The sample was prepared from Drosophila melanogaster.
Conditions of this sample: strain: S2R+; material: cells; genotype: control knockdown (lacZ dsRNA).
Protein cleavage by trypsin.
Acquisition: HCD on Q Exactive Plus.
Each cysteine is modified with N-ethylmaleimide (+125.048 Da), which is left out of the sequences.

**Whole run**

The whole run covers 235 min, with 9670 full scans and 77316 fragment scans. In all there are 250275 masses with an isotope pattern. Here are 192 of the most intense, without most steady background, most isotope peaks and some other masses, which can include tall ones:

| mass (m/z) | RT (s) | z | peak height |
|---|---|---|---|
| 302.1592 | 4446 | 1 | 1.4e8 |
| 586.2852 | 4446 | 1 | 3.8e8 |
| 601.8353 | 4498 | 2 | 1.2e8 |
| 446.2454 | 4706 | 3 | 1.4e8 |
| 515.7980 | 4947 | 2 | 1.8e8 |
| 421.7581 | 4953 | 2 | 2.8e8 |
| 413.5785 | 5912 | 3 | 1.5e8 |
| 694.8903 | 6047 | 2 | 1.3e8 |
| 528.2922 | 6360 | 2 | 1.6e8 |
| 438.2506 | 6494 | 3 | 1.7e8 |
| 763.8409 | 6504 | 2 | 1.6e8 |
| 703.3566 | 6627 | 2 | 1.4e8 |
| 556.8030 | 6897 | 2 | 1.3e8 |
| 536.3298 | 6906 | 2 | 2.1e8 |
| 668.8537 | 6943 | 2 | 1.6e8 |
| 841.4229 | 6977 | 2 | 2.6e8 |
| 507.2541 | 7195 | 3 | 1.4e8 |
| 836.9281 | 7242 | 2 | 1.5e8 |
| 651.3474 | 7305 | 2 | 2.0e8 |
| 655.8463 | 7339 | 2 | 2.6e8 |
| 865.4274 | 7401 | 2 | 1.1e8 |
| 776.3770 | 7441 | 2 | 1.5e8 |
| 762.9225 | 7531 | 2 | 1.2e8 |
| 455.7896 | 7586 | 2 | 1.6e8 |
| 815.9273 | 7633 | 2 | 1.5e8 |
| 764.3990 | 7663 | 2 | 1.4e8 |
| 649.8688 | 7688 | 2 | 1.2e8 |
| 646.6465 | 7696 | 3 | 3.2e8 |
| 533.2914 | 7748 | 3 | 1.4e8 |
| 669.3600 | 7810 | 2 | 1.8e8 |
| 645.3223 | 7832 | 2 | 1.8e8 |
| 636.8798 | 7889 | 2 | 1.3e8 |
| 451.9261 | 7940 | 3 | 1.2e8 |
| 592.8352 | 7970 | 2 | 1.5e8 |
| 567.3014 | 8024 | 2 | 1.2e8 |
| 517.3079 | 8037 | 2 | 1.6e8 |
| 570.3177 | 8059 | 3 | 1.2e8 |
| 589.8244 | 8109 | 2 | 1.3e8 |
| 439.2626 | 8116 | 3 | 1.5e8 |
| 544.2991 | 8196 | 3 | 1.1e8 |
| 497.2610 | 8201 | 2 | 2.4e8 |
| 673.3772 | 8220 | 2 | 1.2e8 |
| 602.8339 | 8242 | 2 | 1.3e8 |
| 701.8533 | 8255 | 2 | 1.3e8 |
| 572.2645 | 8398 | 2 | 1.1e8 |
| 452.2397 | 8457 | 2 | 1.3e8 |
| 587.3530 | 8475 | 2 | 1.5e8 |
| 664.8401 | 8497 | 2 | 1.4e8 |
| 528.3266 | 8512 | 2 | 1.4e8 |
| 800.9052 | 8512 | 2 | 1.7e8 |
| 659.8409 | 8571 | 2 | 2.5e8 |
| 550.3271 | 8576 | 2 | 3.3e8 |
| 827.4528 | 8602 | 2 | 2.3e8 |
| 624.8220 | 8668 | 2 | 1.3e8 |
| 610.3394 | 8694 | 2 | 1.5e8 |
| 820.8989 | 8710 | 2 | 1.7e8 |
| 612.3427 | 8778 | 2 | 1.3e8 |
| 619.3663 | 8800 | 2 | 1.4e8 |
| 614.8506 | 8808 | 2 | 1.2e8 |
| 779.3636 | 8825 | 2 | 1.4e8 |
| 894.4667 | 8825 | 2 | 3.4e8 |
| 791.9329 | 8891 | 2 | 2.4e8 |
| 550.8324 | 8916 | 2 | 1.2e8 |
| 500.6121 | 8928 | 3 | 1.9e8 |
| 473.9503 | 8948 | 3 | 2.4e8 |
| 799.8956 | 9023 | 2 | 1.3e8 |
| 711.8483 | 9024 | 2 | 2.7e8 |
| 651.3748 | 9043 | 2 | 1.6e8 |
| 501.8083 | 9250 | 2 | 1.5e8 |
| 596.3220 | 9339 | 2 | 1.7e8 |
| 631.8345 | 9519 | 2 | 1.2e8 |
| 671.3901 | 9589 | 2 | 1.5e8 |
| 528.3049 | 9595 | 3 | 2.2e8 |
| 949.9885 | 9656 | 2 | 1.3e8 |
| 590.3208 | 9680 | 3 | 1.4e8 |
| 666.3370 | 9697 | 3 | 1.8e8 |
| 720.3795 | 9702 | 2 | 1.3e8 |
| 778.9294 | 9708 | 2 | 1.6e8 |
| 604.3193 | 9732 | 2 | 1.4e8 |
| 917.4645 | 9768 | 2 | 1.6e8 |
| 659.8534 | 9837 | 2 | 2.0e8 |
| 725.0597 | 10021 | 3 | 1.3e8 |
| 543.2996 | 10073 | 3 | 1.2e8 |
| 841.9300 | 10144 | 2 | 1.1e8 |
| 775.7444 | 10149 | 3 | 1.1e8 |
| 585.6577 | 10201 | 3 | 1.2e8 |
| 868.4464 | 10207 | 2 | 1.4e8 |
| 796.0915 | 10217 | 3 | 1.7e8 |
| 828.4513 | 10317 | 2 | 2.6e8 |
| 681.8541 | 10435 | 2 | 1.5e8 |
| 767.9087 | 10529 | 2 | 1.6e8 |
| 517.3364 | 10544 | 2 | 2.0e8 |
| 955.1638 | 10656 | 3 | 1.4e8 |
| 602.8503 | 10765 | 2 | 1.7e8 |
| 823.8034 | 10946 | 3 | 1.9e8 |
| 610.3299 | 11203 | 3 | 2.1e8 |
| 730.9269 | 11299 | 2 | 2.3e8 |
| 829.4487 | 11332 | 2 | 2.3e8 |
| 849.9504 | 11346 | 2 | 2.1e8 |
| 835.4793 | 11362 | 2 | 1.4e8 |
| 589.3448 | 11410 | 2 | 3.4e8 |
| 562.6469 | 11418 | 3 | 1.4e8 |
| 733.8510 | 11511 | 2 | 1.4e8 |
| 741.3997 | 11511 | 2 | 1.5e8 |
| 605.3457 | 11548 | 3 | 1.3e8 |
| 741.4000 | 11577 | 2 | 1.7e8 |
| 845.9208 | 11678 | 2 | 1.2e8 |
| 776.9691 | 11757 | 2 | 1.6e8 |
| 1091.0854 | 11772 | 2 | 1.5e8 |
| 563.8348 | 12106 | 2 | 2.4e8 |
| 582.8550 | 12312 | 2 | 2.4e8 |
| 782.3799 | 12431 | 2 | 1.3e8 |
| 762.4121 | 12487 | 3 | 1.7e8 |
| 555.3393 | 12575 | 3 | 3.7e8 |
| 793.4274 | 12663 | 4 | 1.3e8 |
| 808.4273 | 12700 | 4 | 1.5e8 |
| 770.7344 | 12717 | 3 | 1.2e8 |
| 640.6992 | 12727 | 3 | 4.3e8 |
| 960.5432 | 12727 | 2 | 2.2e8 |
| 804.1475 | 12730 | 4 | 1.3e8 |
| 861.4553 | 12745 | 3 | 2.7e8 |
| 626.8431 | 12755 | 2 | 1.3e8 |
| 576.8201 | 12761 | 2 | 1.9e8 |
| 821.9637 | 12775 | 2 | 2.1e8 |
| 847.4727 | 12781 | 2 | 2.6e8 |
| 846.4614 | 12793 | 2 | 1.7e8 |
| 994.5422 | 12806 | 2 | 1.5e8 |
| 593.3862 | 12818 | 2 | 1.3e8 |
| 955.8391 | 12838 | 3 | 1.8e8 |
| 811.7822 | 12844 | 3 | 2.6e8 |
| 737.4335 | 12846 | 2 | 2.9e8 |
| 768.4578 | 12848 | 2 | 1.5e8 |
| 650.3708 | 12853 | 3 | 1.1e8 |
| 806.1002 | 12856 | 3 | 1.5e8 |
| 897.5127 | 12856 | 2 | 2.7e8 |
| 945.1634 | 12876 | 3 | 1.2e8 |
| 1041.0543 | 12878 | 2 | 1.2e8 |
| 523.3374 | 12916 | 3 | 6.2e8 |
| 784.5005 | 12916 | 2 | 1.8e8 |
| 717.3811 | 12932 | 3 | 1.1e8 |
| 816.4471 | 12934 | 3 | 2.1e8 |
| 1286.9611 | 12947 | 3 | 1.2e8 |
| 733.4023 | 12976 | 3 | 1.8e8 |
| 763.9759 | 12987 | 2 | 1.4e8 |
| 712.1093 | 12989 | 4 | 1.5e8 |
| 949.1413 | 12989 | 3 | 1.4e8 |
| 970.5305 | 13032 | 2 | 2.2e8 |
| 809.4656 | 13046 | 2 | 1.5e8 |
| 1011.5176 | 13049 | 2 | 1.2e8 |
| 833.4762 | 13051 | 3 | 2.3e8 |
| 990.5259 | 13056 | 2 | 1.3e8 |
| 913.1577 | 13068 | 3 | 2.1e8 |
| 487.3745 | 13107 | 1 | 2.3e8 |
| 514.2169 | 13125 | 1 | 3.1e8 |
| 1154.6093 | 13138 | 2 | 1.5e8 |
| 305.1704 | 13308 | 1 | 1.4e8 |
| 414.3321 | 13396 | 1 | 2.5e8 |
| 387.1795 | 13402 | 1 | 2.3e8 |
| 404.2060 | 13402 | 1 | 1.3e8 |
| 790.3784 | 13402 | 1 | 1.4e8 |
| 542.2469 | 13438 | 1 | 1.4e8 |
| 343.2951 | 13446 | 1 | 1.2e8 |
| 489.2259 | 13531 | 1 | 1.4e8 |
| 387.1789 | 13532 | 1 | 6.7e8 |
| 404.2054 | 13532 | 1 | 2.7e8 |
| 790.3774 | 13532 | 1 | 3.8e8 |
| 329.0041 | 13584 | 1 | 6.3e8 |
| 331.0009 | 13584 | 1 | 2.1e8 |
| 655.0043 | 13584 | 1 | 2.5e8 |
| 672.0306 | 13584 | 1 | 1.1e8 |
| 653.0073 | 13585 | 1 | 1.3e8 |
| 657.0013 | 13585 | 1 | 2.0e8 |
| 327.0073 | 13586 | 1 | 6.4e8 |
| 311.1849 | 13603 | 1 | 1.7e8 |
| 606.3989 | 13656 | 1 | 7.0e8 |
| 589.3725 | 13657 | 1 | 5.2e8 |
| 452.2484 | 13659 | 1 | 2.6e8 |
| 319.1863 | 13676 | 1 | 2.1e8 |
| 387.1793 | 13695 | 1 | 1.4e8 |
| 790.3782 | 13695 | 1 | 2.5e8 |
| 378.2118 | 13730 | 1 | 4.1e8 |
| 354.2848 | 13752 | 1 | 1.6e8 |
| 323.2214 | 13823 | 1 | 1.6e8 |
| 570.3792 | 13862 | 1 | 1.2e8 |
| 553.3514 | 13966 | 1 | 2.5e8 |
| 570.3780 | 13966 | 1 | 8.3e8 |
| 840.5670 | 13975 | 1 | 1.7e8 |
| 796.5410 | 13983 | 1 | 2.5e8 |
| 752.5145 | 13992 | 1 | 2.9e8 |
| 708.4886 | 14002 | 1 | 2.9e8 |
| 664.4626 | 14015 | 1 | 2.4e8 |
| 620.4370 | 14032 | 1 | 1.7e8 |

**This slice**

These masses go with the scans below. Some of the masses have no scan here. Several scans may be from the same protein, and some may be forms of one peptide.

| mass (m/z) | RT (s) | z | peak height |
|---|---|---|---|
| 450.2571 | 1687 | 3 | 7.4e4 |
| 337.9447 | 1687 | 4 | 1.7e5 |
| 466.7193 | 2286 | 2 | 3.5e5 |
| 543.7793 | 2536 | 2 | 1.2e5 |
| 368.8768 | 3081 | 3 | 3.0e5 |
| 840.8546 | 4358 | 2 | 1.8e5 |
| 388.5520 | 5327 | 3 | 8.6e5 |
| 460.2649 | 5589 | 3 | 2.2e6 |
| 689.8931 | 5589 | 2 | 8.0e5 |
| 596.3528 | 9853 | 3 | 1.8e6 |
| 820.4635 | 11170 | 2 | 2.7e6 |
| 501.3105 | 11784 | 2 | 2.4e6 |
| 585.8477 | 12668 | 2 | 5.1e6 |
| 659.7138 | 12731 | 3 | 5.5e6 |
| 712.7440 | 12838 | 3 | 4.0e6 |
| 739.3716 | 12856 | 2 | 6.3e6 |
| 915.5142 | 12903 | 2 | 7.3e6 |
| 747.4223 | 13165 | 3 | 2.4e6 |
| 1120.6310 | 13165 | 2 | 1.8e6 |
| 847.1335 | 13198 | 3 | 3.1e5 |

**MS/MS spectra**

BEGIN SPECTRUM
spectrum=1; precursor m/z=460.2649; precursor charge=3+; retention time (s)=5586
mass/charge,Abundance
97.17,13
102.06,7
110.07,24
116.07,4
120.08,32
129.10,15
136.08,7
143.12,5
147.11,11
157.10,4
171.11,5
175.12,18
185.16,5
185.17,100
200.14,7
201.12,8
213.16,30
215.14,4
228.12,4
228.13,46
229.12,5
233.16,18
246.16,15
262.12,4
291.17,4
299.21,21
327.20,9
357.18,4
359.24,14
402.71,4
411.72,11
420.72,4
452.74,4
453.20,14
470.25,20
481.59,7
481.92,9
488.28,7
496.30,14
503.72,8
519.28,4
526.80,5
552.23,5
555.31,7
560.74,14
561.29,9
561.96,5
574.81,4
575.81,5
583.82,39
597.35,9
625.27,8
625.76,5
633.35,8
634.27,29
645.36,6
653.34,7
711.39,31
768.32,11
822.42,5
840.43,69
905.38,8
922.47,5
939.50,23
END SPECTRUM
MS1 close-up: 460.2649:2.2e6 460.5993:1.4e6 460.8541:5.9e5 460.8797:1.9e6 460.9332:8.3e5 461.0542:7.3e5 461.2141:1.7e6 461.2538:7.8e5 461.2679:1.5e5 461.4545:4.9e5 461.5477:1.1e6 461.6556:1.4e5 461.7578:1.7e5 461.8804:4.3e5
Rank 1: IVGGLVENTHIAR (confidence 0.99)
Fragment assignments:
- immonium E, 102.06
- immonium H, 110.07
- int(VG-CO), 129.10
- int(GL-CO), 143.12
- int(VG), 157.10
- int(GL), 171.11
- y1+, 175.12
- a2+, 185.17
- int(VE-CO), 201.12
- b2+, 213.16
- int(GGL), 228.13
- int(VE), 229.12
- y2+, 246.16
- a4+, 299.21
- b4+, 327.20
- y3+, 359.24
- y7-H2O++, 411.72
- y7++, 420.72
- y8++, 470.25
- y4+, 496.30
- y9++, 526.80
- y10++, 555.31
- y11-H2O++, 574.81
- y11++, 583.82
- y5+, 597.35
- y12++, 633.35
- y6+, 711.39
- y7-H2O+, 822.42
- y7+, 840.43
- y8-NH3+, 922.47
- y8+, 939.50

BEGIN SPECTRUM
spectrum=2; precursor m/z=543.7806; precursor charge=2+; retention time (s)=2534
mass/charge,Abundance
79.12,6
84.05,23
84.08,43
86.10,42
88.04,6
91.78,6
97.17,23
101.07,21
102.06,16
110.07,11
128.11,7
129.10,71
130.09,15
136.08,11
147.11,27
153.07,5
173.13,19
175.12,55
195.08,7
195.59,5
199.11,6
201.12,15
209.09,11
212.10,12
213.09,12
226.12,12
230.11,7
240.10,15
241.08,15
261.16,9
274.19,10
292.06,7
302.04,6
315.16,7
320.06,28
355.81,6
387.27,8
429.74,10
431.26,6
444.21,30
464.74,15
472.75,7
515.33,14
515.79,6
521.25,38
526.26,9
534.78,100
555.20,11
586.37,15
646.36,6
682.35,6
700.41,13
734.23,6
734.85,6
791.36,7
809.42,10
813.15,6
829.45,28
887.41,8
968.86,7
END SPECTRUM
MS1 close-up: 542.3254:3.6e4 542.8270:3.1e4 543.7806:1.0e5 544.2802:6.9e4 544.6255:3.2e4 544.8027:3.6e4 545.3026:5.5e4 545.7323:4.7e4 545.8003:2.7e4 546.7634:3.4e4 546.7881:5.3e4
Rank 1: QEENAQLVR (confidence 0.99)
Fragment assignments:
- immonium E-H2O, 84.05
- immonium L/I, 86.10
- a1+, 101.07
- immonium E, 102.06
- y1+, 175.12
- a2+, 230.11
- b2-H2O+, 240.10
- b2-NH3+, 241.08
- y2+, 274.19
- y3+, 387.27
- y4+, 515.33
- precursor-H2O++, 534.78
- b5-NH3+, 555.20
- y5+, 586.37
- y6+, 700.41
- y7+, 829.45

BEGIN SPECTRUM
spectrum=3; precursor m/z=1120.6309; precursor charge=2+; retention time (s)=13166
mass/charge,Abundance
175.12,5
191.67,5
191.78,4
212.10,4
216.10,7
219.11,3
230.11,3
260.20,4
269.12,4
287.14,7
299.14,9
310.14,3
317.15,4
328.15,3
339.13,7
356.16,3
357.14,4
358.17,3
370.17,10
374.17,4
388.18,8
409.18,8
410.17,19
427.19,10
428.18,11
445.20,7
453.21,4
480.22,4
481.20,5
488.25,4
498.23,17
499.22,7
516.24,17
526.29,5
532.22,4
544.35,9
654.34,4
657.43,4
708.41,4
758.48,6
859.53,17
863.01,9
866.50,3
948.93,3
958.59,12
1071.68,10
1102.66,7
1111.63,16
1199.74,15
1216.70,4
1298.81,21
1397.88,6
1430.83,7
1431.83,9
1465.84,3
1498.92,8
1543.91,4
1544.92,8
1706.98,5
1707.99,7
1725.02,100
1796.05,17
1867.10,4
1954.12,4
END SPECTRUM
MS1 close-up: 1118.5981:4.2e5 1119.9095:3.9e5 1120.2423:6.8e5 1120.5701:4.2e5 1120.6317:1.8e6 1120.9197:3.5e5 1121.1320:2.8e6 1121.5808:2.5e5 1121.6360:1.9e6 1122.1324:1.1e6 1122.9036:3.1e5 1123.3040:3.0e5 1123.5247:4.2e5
Rank 1: QSASAAPETVVQLVTTLGNLLK (confidence 0.99)
Fragment assignments:
- int(ASA-H2O), 212.10
- b2+, 216.10
- int(ASA), 230.11
- y2+, 260.20
- b3-H2O+, 269.12
- b3+, 287.14
- int(PET-H2O), 310.14
- int(SASA), 317.15
- int(PET), 328.15
- b4-H2O+, 356.16
- b4-NH3+, 357.14
- b4+, 374.17
- b5-H2O+, 427.19
- b5-NH3+, 428.18
- b5+, 445.20
- a6+, 488.25
- b6-H2O+, 498.23
- b6-NH3+, 499.22
- b6+, 516.24
- int(PETVV), 526.29
- y5+, 544.35
- int(PETVVQ), 654.34
- y6+, 657.43
- y7+, 758.48
- y8+, 859.53
- y16++, 863.01
- y9+, 958.59
- y10+, 1071.68
- precursor-H2O++, 1111.63
- y11+, 1199.74
- y12+, 1298.81
- y13+, 1397.88
- y14+, 1498.92
- y16-NH3+, 1707.99
- y16+, 1725.02
- y17+, 1796.05
- y18+, 1867.10
- y19+, 1954.12

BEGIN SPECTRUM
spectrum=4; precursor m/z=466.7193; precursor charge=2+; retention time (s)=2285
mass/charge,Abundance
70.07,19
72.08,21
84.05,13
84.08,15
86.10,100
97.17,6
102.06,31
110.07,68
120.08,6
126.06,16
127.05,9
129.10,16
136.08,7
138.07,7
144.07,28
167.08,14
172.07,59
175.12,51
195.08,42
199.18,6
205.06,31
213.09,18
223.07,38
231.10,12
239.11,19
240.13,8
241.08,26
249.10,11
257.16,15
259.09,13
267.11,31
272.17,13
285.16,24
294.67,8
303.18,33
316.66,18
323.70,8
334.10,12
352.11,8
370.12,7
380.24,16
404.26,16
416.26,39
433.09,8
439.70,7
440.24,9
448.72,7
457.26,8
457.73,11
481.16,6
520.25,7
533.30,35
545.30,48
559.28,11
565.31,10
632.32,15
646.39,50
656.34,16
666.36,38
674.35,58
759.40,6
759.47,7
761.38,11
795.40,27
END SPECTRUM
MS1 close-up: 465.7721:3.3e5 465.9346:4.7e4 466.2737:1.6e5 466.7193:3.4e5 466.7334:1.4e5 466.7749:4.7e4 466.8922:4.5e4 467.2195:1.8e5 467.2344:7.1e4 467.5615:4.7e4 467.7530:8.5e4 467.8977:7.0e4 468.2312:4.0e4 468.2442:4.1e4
Rank 1: EEEEIQR (confidence 0.99)
Fragment assignments:
- immonium E-H2O, 84.05
- immonium L/I, 86.10
- a1+, 102.06
- y1+, 175.12
- a2+, 231.10
- b2-H2O+, 241.08
- b2+, 259.09
- y2+, 303.18
- b3-H2O+, 370.12
- y3+, 416.26
- y4+, 545.30
- y5-H2O+, 656.34
- y5+, 674.35
Likely co-fragmented peptide: GNILETKR/2 at m/z 465.77, with b2+ 172.07, b3+ 285.16, y3+ 404.26, y4+ 533.30, y5+ 646.39, y6+ 759.47

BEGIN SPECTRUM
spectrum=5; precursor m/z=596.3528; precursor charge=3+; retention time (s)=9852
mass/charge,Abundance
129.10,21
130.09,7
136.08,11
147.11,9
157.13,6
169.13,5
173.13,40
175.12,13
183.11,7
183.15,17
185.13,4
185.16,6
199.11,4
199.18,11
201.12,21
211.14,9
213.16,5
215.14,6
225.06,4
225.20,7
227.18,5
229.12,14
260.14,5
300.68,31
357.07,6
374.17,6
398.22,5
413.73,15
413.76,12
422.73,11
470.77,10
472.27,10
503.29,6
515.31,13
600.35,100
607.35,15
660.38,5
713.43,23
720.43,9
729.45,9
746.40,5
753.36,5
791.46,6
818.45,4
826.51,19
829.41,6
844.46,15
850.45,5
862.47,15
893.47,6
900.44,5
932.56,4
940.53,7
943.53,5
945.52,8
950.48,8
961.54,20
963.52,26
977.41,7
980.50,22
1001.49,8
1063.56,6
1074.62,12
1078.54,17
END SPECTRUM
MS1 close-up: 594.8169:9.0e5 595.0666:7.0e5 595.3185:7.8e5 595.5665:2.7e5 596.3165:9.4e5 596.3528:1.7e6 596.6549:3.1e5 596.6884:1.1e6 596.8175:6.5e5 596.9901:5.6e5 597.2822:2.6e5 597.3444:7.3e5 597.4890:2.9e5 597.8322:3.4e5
Rank 1: KVM[Oxidation]ATITTVLLPTLNR (confidence 0.90)
Fragment assignments:
- int(TV-CO), 173.13
- y1+, 175.12
- int(TV-H2O), 183.11
- int(VL-CO), 185.16
- int(PT), 199.11
- int(LL-CO), 199.18
- int(TV), 201.12
- b2-NH3+, 211.14
- int(VL), 213.16
- int(TI), 215.14
- int(LL), 227.18
- y5++, 300.68
- b8-H2O++, 422.73
- b9-H2O++, 472.27
- y4+, 503.29
- y5+, 600.35
- b6+, 660.38
- y6+, 713.43
- y7+, 826.51
- b8-H2O+, 844.46
- b8+, 862.47
- b9-H2O+, 943.53
- b9+, 961.54
- b10+, 1074.62
Likely co-fragmented peptide: LDGDAIVDFVK/2 at m/z 596.32, with y1+ 147.11, b2+ 229.12, y5+ 607.35, y6+ 720.43, y7+ 791.46, y9+ 963.52, y10+ 1078.54

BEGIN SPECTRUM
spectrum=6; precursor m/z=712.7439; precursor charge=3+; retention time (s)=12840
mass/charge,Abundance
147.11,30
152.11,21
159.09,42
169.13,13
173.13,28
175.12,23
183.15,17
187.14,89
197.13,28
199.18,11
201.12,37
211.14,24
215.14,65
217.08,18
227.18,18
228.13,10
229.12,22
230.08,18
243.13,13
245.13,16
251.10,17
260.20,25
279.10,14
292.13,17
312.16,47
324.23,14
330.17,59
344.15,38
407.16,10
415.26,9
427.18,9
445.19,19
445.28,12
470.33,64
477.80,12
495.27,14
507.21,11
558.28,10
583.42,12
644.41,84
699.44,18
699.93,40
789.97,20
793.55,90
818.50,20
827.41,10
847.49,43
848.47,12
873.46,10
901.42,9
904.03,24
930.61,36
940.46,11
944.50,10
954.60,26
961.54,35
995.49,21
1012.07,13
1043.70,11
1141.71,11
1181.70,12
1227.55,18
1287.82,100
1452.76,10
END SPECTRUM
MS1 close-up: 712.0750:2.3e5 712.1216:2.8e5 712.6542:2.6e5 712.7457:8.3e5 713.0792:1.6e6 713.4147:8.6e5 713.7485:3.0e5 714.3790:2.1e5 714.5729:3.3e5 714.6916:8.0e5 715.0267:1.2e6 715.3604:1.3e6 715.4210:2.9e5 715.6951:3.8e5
Rank 1: LTDLDYQPFLHPLLPLLK (confidence 0.99)
Fragment assignments:
- y1+, 147.11
- int(PL-CO), 183.15
- y3++, 187.14
- b2-H2O+, 197.13
- int(LL-CO), 199.18
- int(DL-CO), 201.12
- int(PL), 211.14
- b2+, 215.14
- int(TD), 217.08
- int(LL), 227.18
- int(DL), 229.12
- int(PF), 245.13
- int(DY-CO), 251.10
- y2+, 260.20
- int(DY), 279.10
- int(YQ), 292.13
- b3-H2O+, 312.16
- int(PLL), 324.23
- b3+, 330.17
- int(DLD), 344.15
- int(DYQ), 407.16
- int(TDLD), 445.19
- y4+, 470.33
- int(PFLH), 495.27
- int(DLDY), 507.21
- b5+, 558.28
- y5+, 583.42
- y11++, 644.41
- y12-NH3++, 699.93
- y13++, 789.97
- y7+, 793.55
- y14++, 847.49
- b15-H2O++, 873.46
- y15++, 904.03
- y8+, 930.61
- y16++, 961.54
- y17++, 1012.07
- y9+, 1043.70
- y11+, 1287.82

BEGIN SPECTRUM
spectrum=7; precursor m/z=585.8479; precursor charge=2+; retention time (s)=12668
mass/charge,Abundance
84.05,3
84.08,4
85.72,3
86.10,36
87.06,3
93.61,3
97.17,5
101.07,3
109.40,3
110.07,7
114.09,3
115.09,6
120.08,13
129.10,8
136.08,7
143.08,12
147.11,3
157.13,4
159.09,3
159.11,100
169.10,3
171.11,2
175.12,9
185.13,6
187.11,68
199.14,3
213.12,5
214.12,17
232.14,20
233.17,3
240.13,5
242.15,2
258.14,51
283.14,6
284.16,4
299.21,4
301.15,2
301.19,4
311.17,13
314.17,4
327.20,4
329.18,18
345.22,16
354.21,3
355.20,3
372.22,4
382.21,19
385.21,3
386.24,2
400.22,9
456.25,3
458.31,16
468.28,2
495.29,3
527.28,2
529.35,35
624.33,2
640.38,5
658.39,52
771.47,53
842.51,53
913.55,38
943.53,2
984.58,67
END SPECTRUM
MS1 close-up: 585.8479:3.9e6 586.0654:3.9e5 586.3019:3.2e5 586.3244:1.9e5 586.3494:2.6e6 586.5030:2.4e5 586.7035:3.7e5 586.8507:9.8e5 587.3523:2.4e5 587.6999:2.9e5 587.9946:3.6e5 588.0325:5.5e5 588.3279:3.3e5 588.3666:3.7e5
Rank 1: SVAAALEALIGR (confidence 0.99)
Fragment assignments:
- immonium E-H2O, 84.05
- immonium L/I, 86.10
- int(AA-CO), 115.09
- int(AA), 143.08
- int(AL-CO), 157.13
- a2+, 159.11
- b2-H2O+, 169.10
- int(VA), 171.11
- y1+, 175.12
- int(AL), 185.13
- b2+, 187.11
- int(AAA), 214.12
- y2+, 232.14
- b3-H2O+, 240.13
- int(VAA), 242.15
- b3+, 258.14
- a4+, 301.19
- b4-H2O+, 311.17
- int(ALE), 314.17
- int(AAAL), 327.20
- b4+, 329.18
- y3+, 345.22
- a5+, 372.22
- b5-H2O+, 382.21
- int(AALE), 385.21
- y7++, 386.24
- b5+, 400.22
- y4+, 458.31
- b6-H2O+, 495.29
- y5+, 529.35
- b7-H2O+, 624.33
- y6-H2O+, 640.38
- y6+, 658.39
- y7+, 771.47
- y8+, 842.51
- y9+, 913.55
- y10+, 984.58

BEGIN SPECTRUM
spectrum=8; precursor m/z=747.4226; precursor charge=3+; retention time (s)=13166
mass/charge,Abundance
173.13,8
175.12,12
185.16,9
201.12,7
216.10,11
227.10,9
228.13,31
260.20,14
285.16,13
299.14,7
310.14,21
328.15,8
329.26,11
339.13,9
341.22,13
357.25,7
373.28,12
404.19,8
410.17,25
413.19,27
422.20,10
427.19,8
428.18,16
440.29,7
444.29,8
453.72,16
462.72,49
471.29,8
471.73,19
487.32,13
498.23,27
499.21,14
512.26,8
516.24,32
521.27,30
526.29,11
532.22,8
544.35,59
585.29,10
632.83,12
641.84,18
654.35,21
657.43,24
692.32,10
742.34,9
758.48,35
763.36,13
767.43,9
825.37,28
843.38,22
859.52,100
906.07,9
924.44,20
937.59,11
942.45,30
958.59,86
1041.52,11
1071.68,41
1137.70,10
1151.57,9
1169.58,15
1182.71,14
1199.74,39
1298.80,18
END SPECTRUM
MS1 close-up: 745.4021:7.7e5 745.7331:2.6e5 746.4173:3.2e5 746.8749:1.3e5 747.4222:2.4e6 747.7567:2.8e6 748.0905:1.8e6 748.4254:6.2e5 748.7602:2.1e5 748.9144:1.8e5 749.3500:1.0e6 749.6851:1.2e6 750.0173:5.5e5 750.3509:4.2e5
The same neutral mass as scan 3, in a different charge state and at about the same time. The peaks in common include that scan's y5+, y6+, y7+, y8+, y9+, y10+, y11+ and y12+.
Rank 1: QSASAAPETVVQLVTTLGNLLK (confidence 0.99)
Fragment assignments:
- int(TV-CO), 173.13
- int(TV), 201.12
- b2+, 216.10
- int(PE), 227.10
- int(VQ), 228.13
- y2+, 260.20
- int(LGN), 285.16
- int(PET-H2O), 310.14
- int(PET), 328.15
- int(VQL), 341.22
- y3+, 373.28
- b5-H2O+, 427.19
- b5-NH3+, 428.18
- int(VVQL), 440.29
- y4+, 487.32
- b6-H2O+, 498.23
- b6-NH3+, 499.21
- b6+, 516.24
- int(PETVV), 526.29
- y5+, 544.35
- int(PETVVQ), 654.35
- y6+, 657.43
- b8+, 742.34
- y7+, 758.48
- b9-H2O+, 825.37
- b9+, 843.38
- y8+, 859.52
- b10-H2O+, 924.44
- b10+, 942.45
- y9+, 958.59
- b11+, 1041.52
- y10+, 1071.68
- b12-H2O+, 1151.57
- b12+, 1169.58
- y11-NH3+, 1182.71
- y11+, 1199.74
- y12+, 1298.80

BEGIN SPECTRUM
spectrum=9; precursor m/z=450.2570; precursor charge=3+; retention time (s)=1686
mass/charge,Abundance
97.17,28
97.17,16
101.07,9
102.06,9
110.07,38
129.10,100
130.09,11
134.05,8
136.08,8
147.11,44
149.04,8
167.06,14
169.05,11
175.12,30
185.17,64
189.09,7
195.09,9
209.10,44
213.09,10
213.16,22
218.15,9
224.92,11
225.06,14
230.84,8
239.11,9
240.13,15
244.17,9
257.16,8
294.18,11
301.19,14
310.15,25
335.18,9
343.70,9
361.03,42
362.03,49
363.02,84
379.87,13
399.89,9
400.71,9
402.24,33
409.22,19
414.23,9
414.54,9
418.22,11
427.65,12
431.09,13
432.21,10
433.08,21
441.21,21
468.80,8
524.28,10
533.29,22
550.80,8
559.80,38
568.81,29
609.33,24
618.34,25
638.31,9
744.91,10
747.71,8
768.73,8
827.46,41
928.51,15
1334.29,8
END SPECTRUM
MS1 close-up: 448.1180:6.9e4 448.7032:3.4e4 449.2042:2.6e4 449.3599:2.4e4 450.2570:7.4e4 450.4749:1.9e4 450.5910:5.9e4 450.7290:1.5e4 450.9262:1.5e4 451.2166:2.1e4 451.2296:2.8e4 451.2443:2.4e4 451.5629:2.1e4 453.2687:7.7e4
Rank 1: IVAHTPEAKPSAK (confidence 0.99)
Fragment assignments:
- immonium E, 102.06
- immonium H, 110.07
- y1-H2O+, 129.10
- y1-NH3+, 130.09
- y1+, 147.11
- a2+, 185.17
- b2+, 213.16
- y2+, 218.15
- y6++, 301.19
- int(AHT), 310.15
- y4+, 402.24
- int(VAHT), 409.22
- y8++, 414.23
- y10-H2O++, 524.28
- y10++, 533.29
- y11-H2O++, 559.80
- y11++, 568.81
- y12-H2O++, 609.33
- y12++, 618.34
- y8+, 827.46
- y9+, 928.51

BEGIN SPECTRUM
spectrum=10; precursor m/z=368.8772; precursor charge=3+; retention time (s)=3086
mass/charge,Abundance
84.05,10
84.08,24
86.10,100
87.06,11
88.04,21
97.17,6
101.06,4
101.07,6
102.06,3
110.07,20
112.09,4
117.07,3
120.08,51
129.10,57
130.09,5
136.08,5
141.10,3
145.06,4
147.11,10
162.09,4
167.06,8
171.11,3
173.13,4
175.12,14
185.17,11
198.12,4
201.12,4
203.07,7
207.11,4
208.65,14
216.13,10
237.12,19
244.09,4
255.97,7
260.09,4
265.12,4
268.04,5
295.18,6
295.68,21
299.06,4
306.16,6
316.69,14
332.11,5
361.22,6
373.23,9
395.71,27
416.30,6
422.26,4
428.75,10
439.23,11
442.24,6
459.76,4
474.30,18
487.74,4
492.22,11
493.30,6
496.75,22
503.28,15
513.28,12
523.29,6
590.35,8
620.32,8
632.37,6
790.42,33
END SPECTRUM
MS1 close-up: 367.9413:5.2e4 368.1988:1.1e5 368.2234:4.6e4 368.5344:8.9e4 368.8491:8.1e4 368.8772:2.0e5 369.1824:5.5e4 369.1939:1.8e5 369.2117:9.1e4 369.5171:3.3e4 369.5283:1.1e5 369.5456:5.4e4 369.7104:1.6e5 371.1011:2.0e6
Rank 1: VSKPQNYLR (confidence 0.65)
Fragment assignments:
- immonium Q-NH3, 84.05
- immonium K-NH3, 84.08
- immonium L/I, 86.10
- immonium N, 87.06
- immonium Q, 101.07
- immonium R-NH3, 112.09
- immonium Y, 136.08
- y1+, 175.12
- y6++, 395.71
- y7++, 459.76
- y8++, 503.28
- b5-NH3+, 523.29
- y6+, 790.42

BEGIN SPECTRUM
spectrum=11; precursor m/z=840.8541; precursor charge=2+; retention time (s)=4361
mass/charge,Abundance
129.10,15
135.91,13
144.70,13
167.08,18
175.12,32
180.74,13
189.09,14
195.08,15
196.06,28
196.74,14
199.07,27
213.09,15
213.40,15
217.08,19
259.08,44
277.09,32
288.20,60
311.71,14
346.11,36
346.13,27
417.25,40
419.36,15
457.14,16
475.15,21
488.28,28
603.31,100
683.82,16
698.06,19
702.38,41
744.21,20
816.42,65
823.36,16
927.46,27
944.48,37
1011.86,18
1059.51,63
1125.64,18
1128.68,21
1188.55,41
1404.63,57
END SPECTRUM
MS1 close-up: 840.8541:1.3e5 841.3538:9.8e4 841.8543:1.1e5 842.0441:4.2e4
Rank 1: EM[Oxidation]SEEDQNVDAELR (confidence 0.99)
Fragment assignments:
- y1+, 175.12
- int(SE-CO), 189.09
- int(SE-H2O), 199.07
- b2-CH4SO+, 213.09
- int(SE), 217.08
- b2-H2O+, 259.08
- b2+, 277.09
- y2+, 288.20
- b3-H2O+, 346.11
- int(SEE), 346.13
- y3+, 417.25
- b4-H2O+, 475.15
- y4+, 488.28
- y5+, 603.31
- y6+, 702.38
- y7+, 816.42
- y8-NH3+, 927.46
- y8+, 944.48
- y9+, 1059.51
- y10+, 1188.55
- y12+, 1404.63

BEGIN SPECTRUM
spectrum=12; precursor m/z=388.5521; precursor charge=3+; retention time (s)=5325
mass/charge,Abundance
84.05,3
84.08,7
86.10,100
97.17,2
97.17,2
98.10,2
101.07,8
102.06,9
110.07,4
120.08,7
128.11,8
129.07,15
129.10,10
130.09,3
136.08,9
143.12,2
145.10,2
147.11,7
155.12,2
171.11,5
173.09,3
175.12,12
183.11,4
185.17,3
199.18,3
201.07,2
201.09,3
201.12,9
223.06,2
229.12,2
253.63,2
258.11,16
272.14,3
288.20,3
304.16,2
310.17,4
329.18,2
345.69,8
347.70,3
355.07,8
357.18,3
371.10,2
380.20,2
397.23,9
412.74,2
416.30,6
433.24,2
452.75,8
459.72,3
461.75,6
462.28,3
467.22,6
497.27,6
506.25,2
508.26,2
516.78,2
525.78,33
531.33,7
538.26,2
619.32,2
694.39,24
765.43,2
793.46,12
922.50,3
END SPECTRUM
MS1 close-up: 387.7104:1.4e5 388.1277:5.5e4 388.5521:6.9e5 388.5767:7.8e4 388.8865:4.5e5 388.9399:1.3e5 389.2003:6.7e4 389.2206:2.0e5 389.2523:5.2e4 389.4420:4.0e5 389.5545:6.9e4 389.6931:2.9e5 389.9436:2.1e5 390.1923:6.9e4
Rank 1: IGAEVYDKLR (confidence 0.99)
Fragment assignments:
- immonium E-H2O, 84.05
- immonium K-NH3, 84.08
- immonium L/I, 86.10
- int(GA-CO), 101.07
- immonium E, 102.06
- int(GA), 129.07
- immonium Y, 136.08
- a2+, 143.12
- b2+, 171.11
- int(AE-CO), 173.09
- y1+, 175.12
- int(AE), 201.09
- int(EV-CO), 201.12
- int(EV), 229.12
- int(GAE), 258.11
- y2+, 288.20
- y5++, 347.70
- int(GAEV), 357.18
- y6++, 397.23
- y3+, 416.30
- y7-H2O++, 452.75
- y7++, 461.75
- y8++, 497.27
- y9-H2O++, 516.78
- y9++, 525.78
- y4+, 531.33
- y5+, 694.39
- y6+, 793.46
- y7+, 922.50

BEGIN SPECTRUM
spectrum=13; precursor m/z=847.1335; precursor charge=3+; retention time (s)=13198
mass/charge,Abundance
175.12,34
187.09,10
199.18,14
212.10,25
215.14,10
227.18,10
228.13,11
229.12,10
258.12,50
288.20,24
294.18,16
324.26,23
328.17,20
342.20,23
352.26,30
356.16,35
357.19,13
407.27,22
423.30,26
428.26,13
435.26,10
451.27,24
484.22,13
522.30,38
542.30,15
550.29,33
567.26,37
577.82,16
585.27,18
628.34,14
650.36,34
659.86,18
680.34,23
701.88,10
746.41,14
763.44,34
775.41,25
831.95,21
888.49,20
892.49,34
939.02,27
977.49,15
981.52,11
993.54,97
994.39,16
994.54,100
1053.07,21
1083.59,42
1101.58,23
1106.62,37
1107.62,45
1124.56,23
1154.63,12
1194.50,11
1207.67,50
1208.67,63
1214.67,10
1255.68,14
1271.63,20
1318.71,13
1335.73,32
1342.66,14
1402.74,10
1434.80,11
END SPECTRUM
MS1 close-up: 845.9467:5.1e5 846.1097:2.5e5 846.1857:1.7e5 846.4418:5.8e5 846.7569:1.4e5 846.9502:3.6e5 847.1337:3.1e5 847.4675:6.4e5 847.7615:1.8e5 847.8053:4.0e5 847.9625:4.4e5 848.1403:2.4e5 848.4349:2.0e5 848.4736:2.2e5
Rank 1: [Gln->pyro-Glu]-QPLLDLTLLFFTAPQSSQKPGVR (confidence 0.99)
Fragment assignments:
- y1+, 175.12
- a3+, 294.18
- int(LLD), 342.20
- a4+, 407.27
- y4+, 428.26
- b4+, 435.26
- y10++, 542.30
- b5+, 550.29
- y11++, 577.82
- y12++, 628.34
- y13++, 701.88
- b7-H2O+, 746.41
- y14++, 775.41
- y15++, 831.95
- y16++, 888.49
- y17++, 939.02
- y19++, 1053.07
- y10+, 1083.59
- y11+, 1154.63
- y12+, 1255.68
- y13+, 1402.74

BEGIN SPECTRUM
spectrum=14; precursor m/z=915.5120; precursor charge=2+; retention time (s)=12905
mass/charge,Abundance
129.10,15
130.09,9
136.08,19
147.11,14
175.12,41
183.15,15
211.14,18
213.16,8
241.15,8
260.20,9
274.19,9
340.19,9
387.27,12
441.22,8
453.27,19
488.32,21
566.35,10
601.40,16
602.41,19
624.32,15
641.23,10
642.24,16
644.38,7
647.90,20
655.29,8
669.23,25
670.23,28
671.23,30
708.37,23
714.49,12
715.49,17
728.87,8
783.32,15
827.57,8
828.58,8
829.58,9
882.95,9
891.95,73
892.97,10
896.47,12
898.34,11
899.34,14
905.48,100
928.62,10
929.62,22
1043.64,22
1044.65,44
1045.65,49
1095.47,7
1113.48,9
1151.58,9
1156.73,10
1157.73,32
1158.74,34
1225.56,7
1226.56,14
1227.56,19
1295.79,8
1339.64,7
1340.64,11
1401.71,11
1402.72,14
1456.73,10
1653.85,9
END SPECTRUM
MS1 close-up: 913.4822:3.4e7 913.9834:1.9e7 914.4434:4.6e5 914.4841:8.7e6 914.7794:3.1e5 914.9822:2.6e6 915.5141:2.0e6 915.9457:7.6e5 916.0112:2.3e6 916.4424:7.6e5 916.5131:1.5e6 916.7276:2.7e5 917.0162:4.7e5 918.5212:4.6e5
Rank 1: LPLELLENSLPGIFM[Oxidation]K (confidence 0.90)
Fragment assignments:
- y1-H2O+, 129.10
- y1-NH3+, 130.09
- y1+, 147.11
- a2+, 183.15
- b2+, 211.14
- y3+, 441.22
- b4+, 453.27
- b5+, 566.35
- y11-NH3++, 624.32
- y6-CH4SO+, 644.38
- y6+, 708.37
- y10+, 1151.58

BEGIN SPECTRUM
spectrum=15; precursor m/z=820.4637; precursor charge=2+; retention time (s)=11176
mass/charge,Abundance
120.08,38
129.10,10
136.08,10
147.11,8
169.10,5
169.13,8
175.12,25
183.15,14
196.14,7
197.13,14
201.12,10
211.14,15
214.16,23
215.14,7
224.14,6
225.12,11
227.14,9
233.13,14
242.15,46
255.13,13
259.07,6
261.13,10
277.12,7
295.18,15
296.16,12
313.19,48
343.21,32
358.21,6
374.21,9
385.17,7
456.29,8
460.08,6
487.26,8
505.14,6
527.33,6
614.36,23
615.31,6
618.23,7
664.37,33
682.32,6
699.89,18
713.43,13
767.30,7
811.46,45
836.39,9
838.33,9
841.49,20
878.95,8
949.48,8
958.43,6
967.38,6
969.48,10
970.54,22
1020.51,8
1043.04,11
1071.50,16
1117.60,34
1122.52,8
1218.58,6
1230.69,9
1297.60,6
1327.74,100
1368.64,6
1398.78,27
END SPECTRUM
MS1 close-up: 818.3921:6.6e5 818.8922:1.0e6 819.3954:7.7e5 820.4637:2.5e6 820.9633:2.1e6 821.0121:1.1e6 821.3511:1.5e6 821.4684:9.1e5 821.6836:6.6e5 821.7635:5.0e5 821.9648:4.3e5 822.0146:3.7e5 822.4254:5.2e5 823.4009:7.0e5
Rank 1: QLAPLFEQVSALPAR (confidence 0.99)
Fragment assignments:
- immonium F, 120.08
- int(AP), 169.10
- y1+, 175.12
- int(PL-CO), 183.15
- int(PL), 211.14
- a2+, 214.16
- b2-H2O+, 224.14
- b2-NH3+, 225.12
- b2+, 242.15
- int(FE), 277.12
- b3-H2O+, 295.18
- b3-NH3+, 296.16
- b3+, 313.19
- y3+, 343.21
- int(PLF), 358.21
- y4+, 456.29
- int(PLFE), 487.26
- y5+, 527.33
- y6+, 614.36
- int(PLFEQ), 615.31
- y12++, 664.37
- y13++, 699.89
- y7+, 713.43
- precursor-H2O++, 811.46
- y8+, 841.49
- y9+, 970.54
- y10+, 1117.60
- y11+, 1230.69
- y12+, 1327.74
- y13+, 1398.78

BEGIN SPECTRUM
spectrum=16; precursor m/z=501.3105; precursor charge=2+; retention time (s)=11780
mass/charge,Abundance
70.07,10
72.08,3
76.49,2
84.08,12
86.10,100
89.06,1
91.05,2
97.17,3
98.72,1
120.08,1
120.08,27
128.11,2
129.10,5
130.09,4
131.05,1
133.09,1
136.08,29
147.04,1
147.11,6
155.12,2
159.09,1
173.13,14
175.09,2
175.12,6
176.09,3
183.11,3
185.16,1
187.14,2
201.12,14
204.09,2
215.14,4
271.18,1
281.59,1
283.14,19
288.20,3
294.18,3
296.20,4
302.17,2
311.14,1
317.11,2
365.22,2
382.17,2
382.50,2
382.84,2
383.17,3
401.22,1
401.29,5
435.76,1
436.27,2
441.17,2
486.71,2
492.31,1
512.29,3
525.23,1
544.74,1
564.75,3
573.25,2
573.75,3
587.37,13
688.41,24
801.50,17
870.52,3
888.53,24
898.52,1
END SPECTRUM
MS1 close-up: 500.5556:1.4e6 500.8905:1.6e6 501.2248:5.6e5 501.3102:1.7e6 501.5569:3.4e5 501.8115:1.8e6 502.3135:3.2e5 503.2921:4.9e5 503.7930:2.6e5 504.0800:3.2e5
Rank 1: ISLTWLIR (confidence 0.99)
Fragment assignments:
- immonium L/I, 86.10
- immonium W, 159.09
- a2+, 173.13
- y1+, 175.12
- b2-H2O+, 183.11
- int(LT-CO), 187.14
- b2+, 201.12
- int(LT), 215.14
- y2-NH3+, 271.18
- y2+, 288.20
- b3-H2O+, 296.20
- int(SLT), 302.17
- int(LTW), 401.22
- y3+, 401.29
- y7-H2O++, 435.76
- precursor-H2O++, 492.31
- y4+, 587.37
- y5+, 688.41
- y6+, 801.50
- y7-H2O+, 870.52
- y7+, 888.53

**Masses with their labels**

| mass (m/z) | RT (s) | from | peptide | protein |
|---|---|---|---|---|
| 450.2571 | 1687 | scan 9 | IVAHTPEAKPSAK | Uncharacterized protein (Q9W246) |
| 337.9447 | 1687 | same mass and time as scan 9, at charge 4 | IVAHTPEAKPSAK | Uncharacterized protein (Q9W246) |
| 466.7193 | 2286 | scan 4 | EEEEIQR | Uncharacterized protein (Q9W246) |
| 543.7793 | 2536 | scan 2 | QEENAQLVR | Uncharacterized protein (Q9W246) |
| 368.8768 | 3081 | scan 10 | VSKPQNYLR (uncertain) | Uncharacterized protein (Q9W246), if the peptide is right |
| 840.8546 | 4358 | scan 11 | EM[Oxidation]SEEDQNVDAELR | Uncharacterized protein (Q9W246) |
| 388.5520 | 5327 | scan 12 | IGAEVYDKLR | Uncharacterized protein (Q9W246) |
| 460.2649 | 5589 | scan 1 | IVGGLVENTHIAR | Uncharacterized protein (Q9W246) |
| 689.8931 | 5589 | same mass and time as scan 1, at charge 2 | IVGGLVENTHIAR | Uncharacterized protein (Q9W246) |
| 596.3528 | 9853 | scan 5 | KVM[Oxidation]ATITTVLLPTLNR | Uncharacterized protein (Q9W246) |
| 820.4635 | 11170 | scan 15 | QLAPLFEQVSALPAR | Uncharacterized protein (Q9W246) |
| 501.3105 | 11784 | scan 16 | ISLTWLIR | Uncharacterized protein (Q9W246) |
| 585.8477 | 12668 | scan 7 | SVAAALEALIGR | Uncharacterized protein (Q9W246) |
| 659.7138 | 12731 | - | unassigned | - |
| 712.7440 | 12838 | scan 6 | LTDLDYQPFLHPLLPLLK | Uncharacterized protein (Q9W246) |
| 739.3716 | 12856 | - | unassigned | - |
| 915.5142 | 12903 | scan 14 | LPLELLENSLPGIFM[Oxidation]K | Uncharacterized protein (Q9W246) |
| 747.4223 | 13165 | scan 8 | QSASAAPETVVQLVTTLGNLLK | Uncharacterized protein (Q9W246) |
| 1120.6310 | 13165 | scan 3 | QSASAAPETVVQLVTTLGNLLK | Uncharacterized protein (Q9W246) |
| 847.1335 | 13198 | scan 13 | [Gln->pyro-Glu]-QPLLDLTLLFFTAPQSSQKPGVR | Uncharacterized protein (Q9W246) |

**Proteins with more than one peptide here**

- Scans 1, 2, 3, 4, 5, 6, 7, 8, 9, 11, 12, 13, 14, 15 and 16: 14 peptides of Uncharacterized protein (Dmel\CG4554, Q9W246). These scans cover residues 1257-1278, 1289-1303, 1688-1703, 1727-1733, 1747-1762, 1862-1874, 1921-1933, 2022-2039, 2097-2105, 2271-2282, 2289-2311, 2563-2570, 2623-2636 and 2650-2659 of its 2733 residues. Scan 10 may belong here too.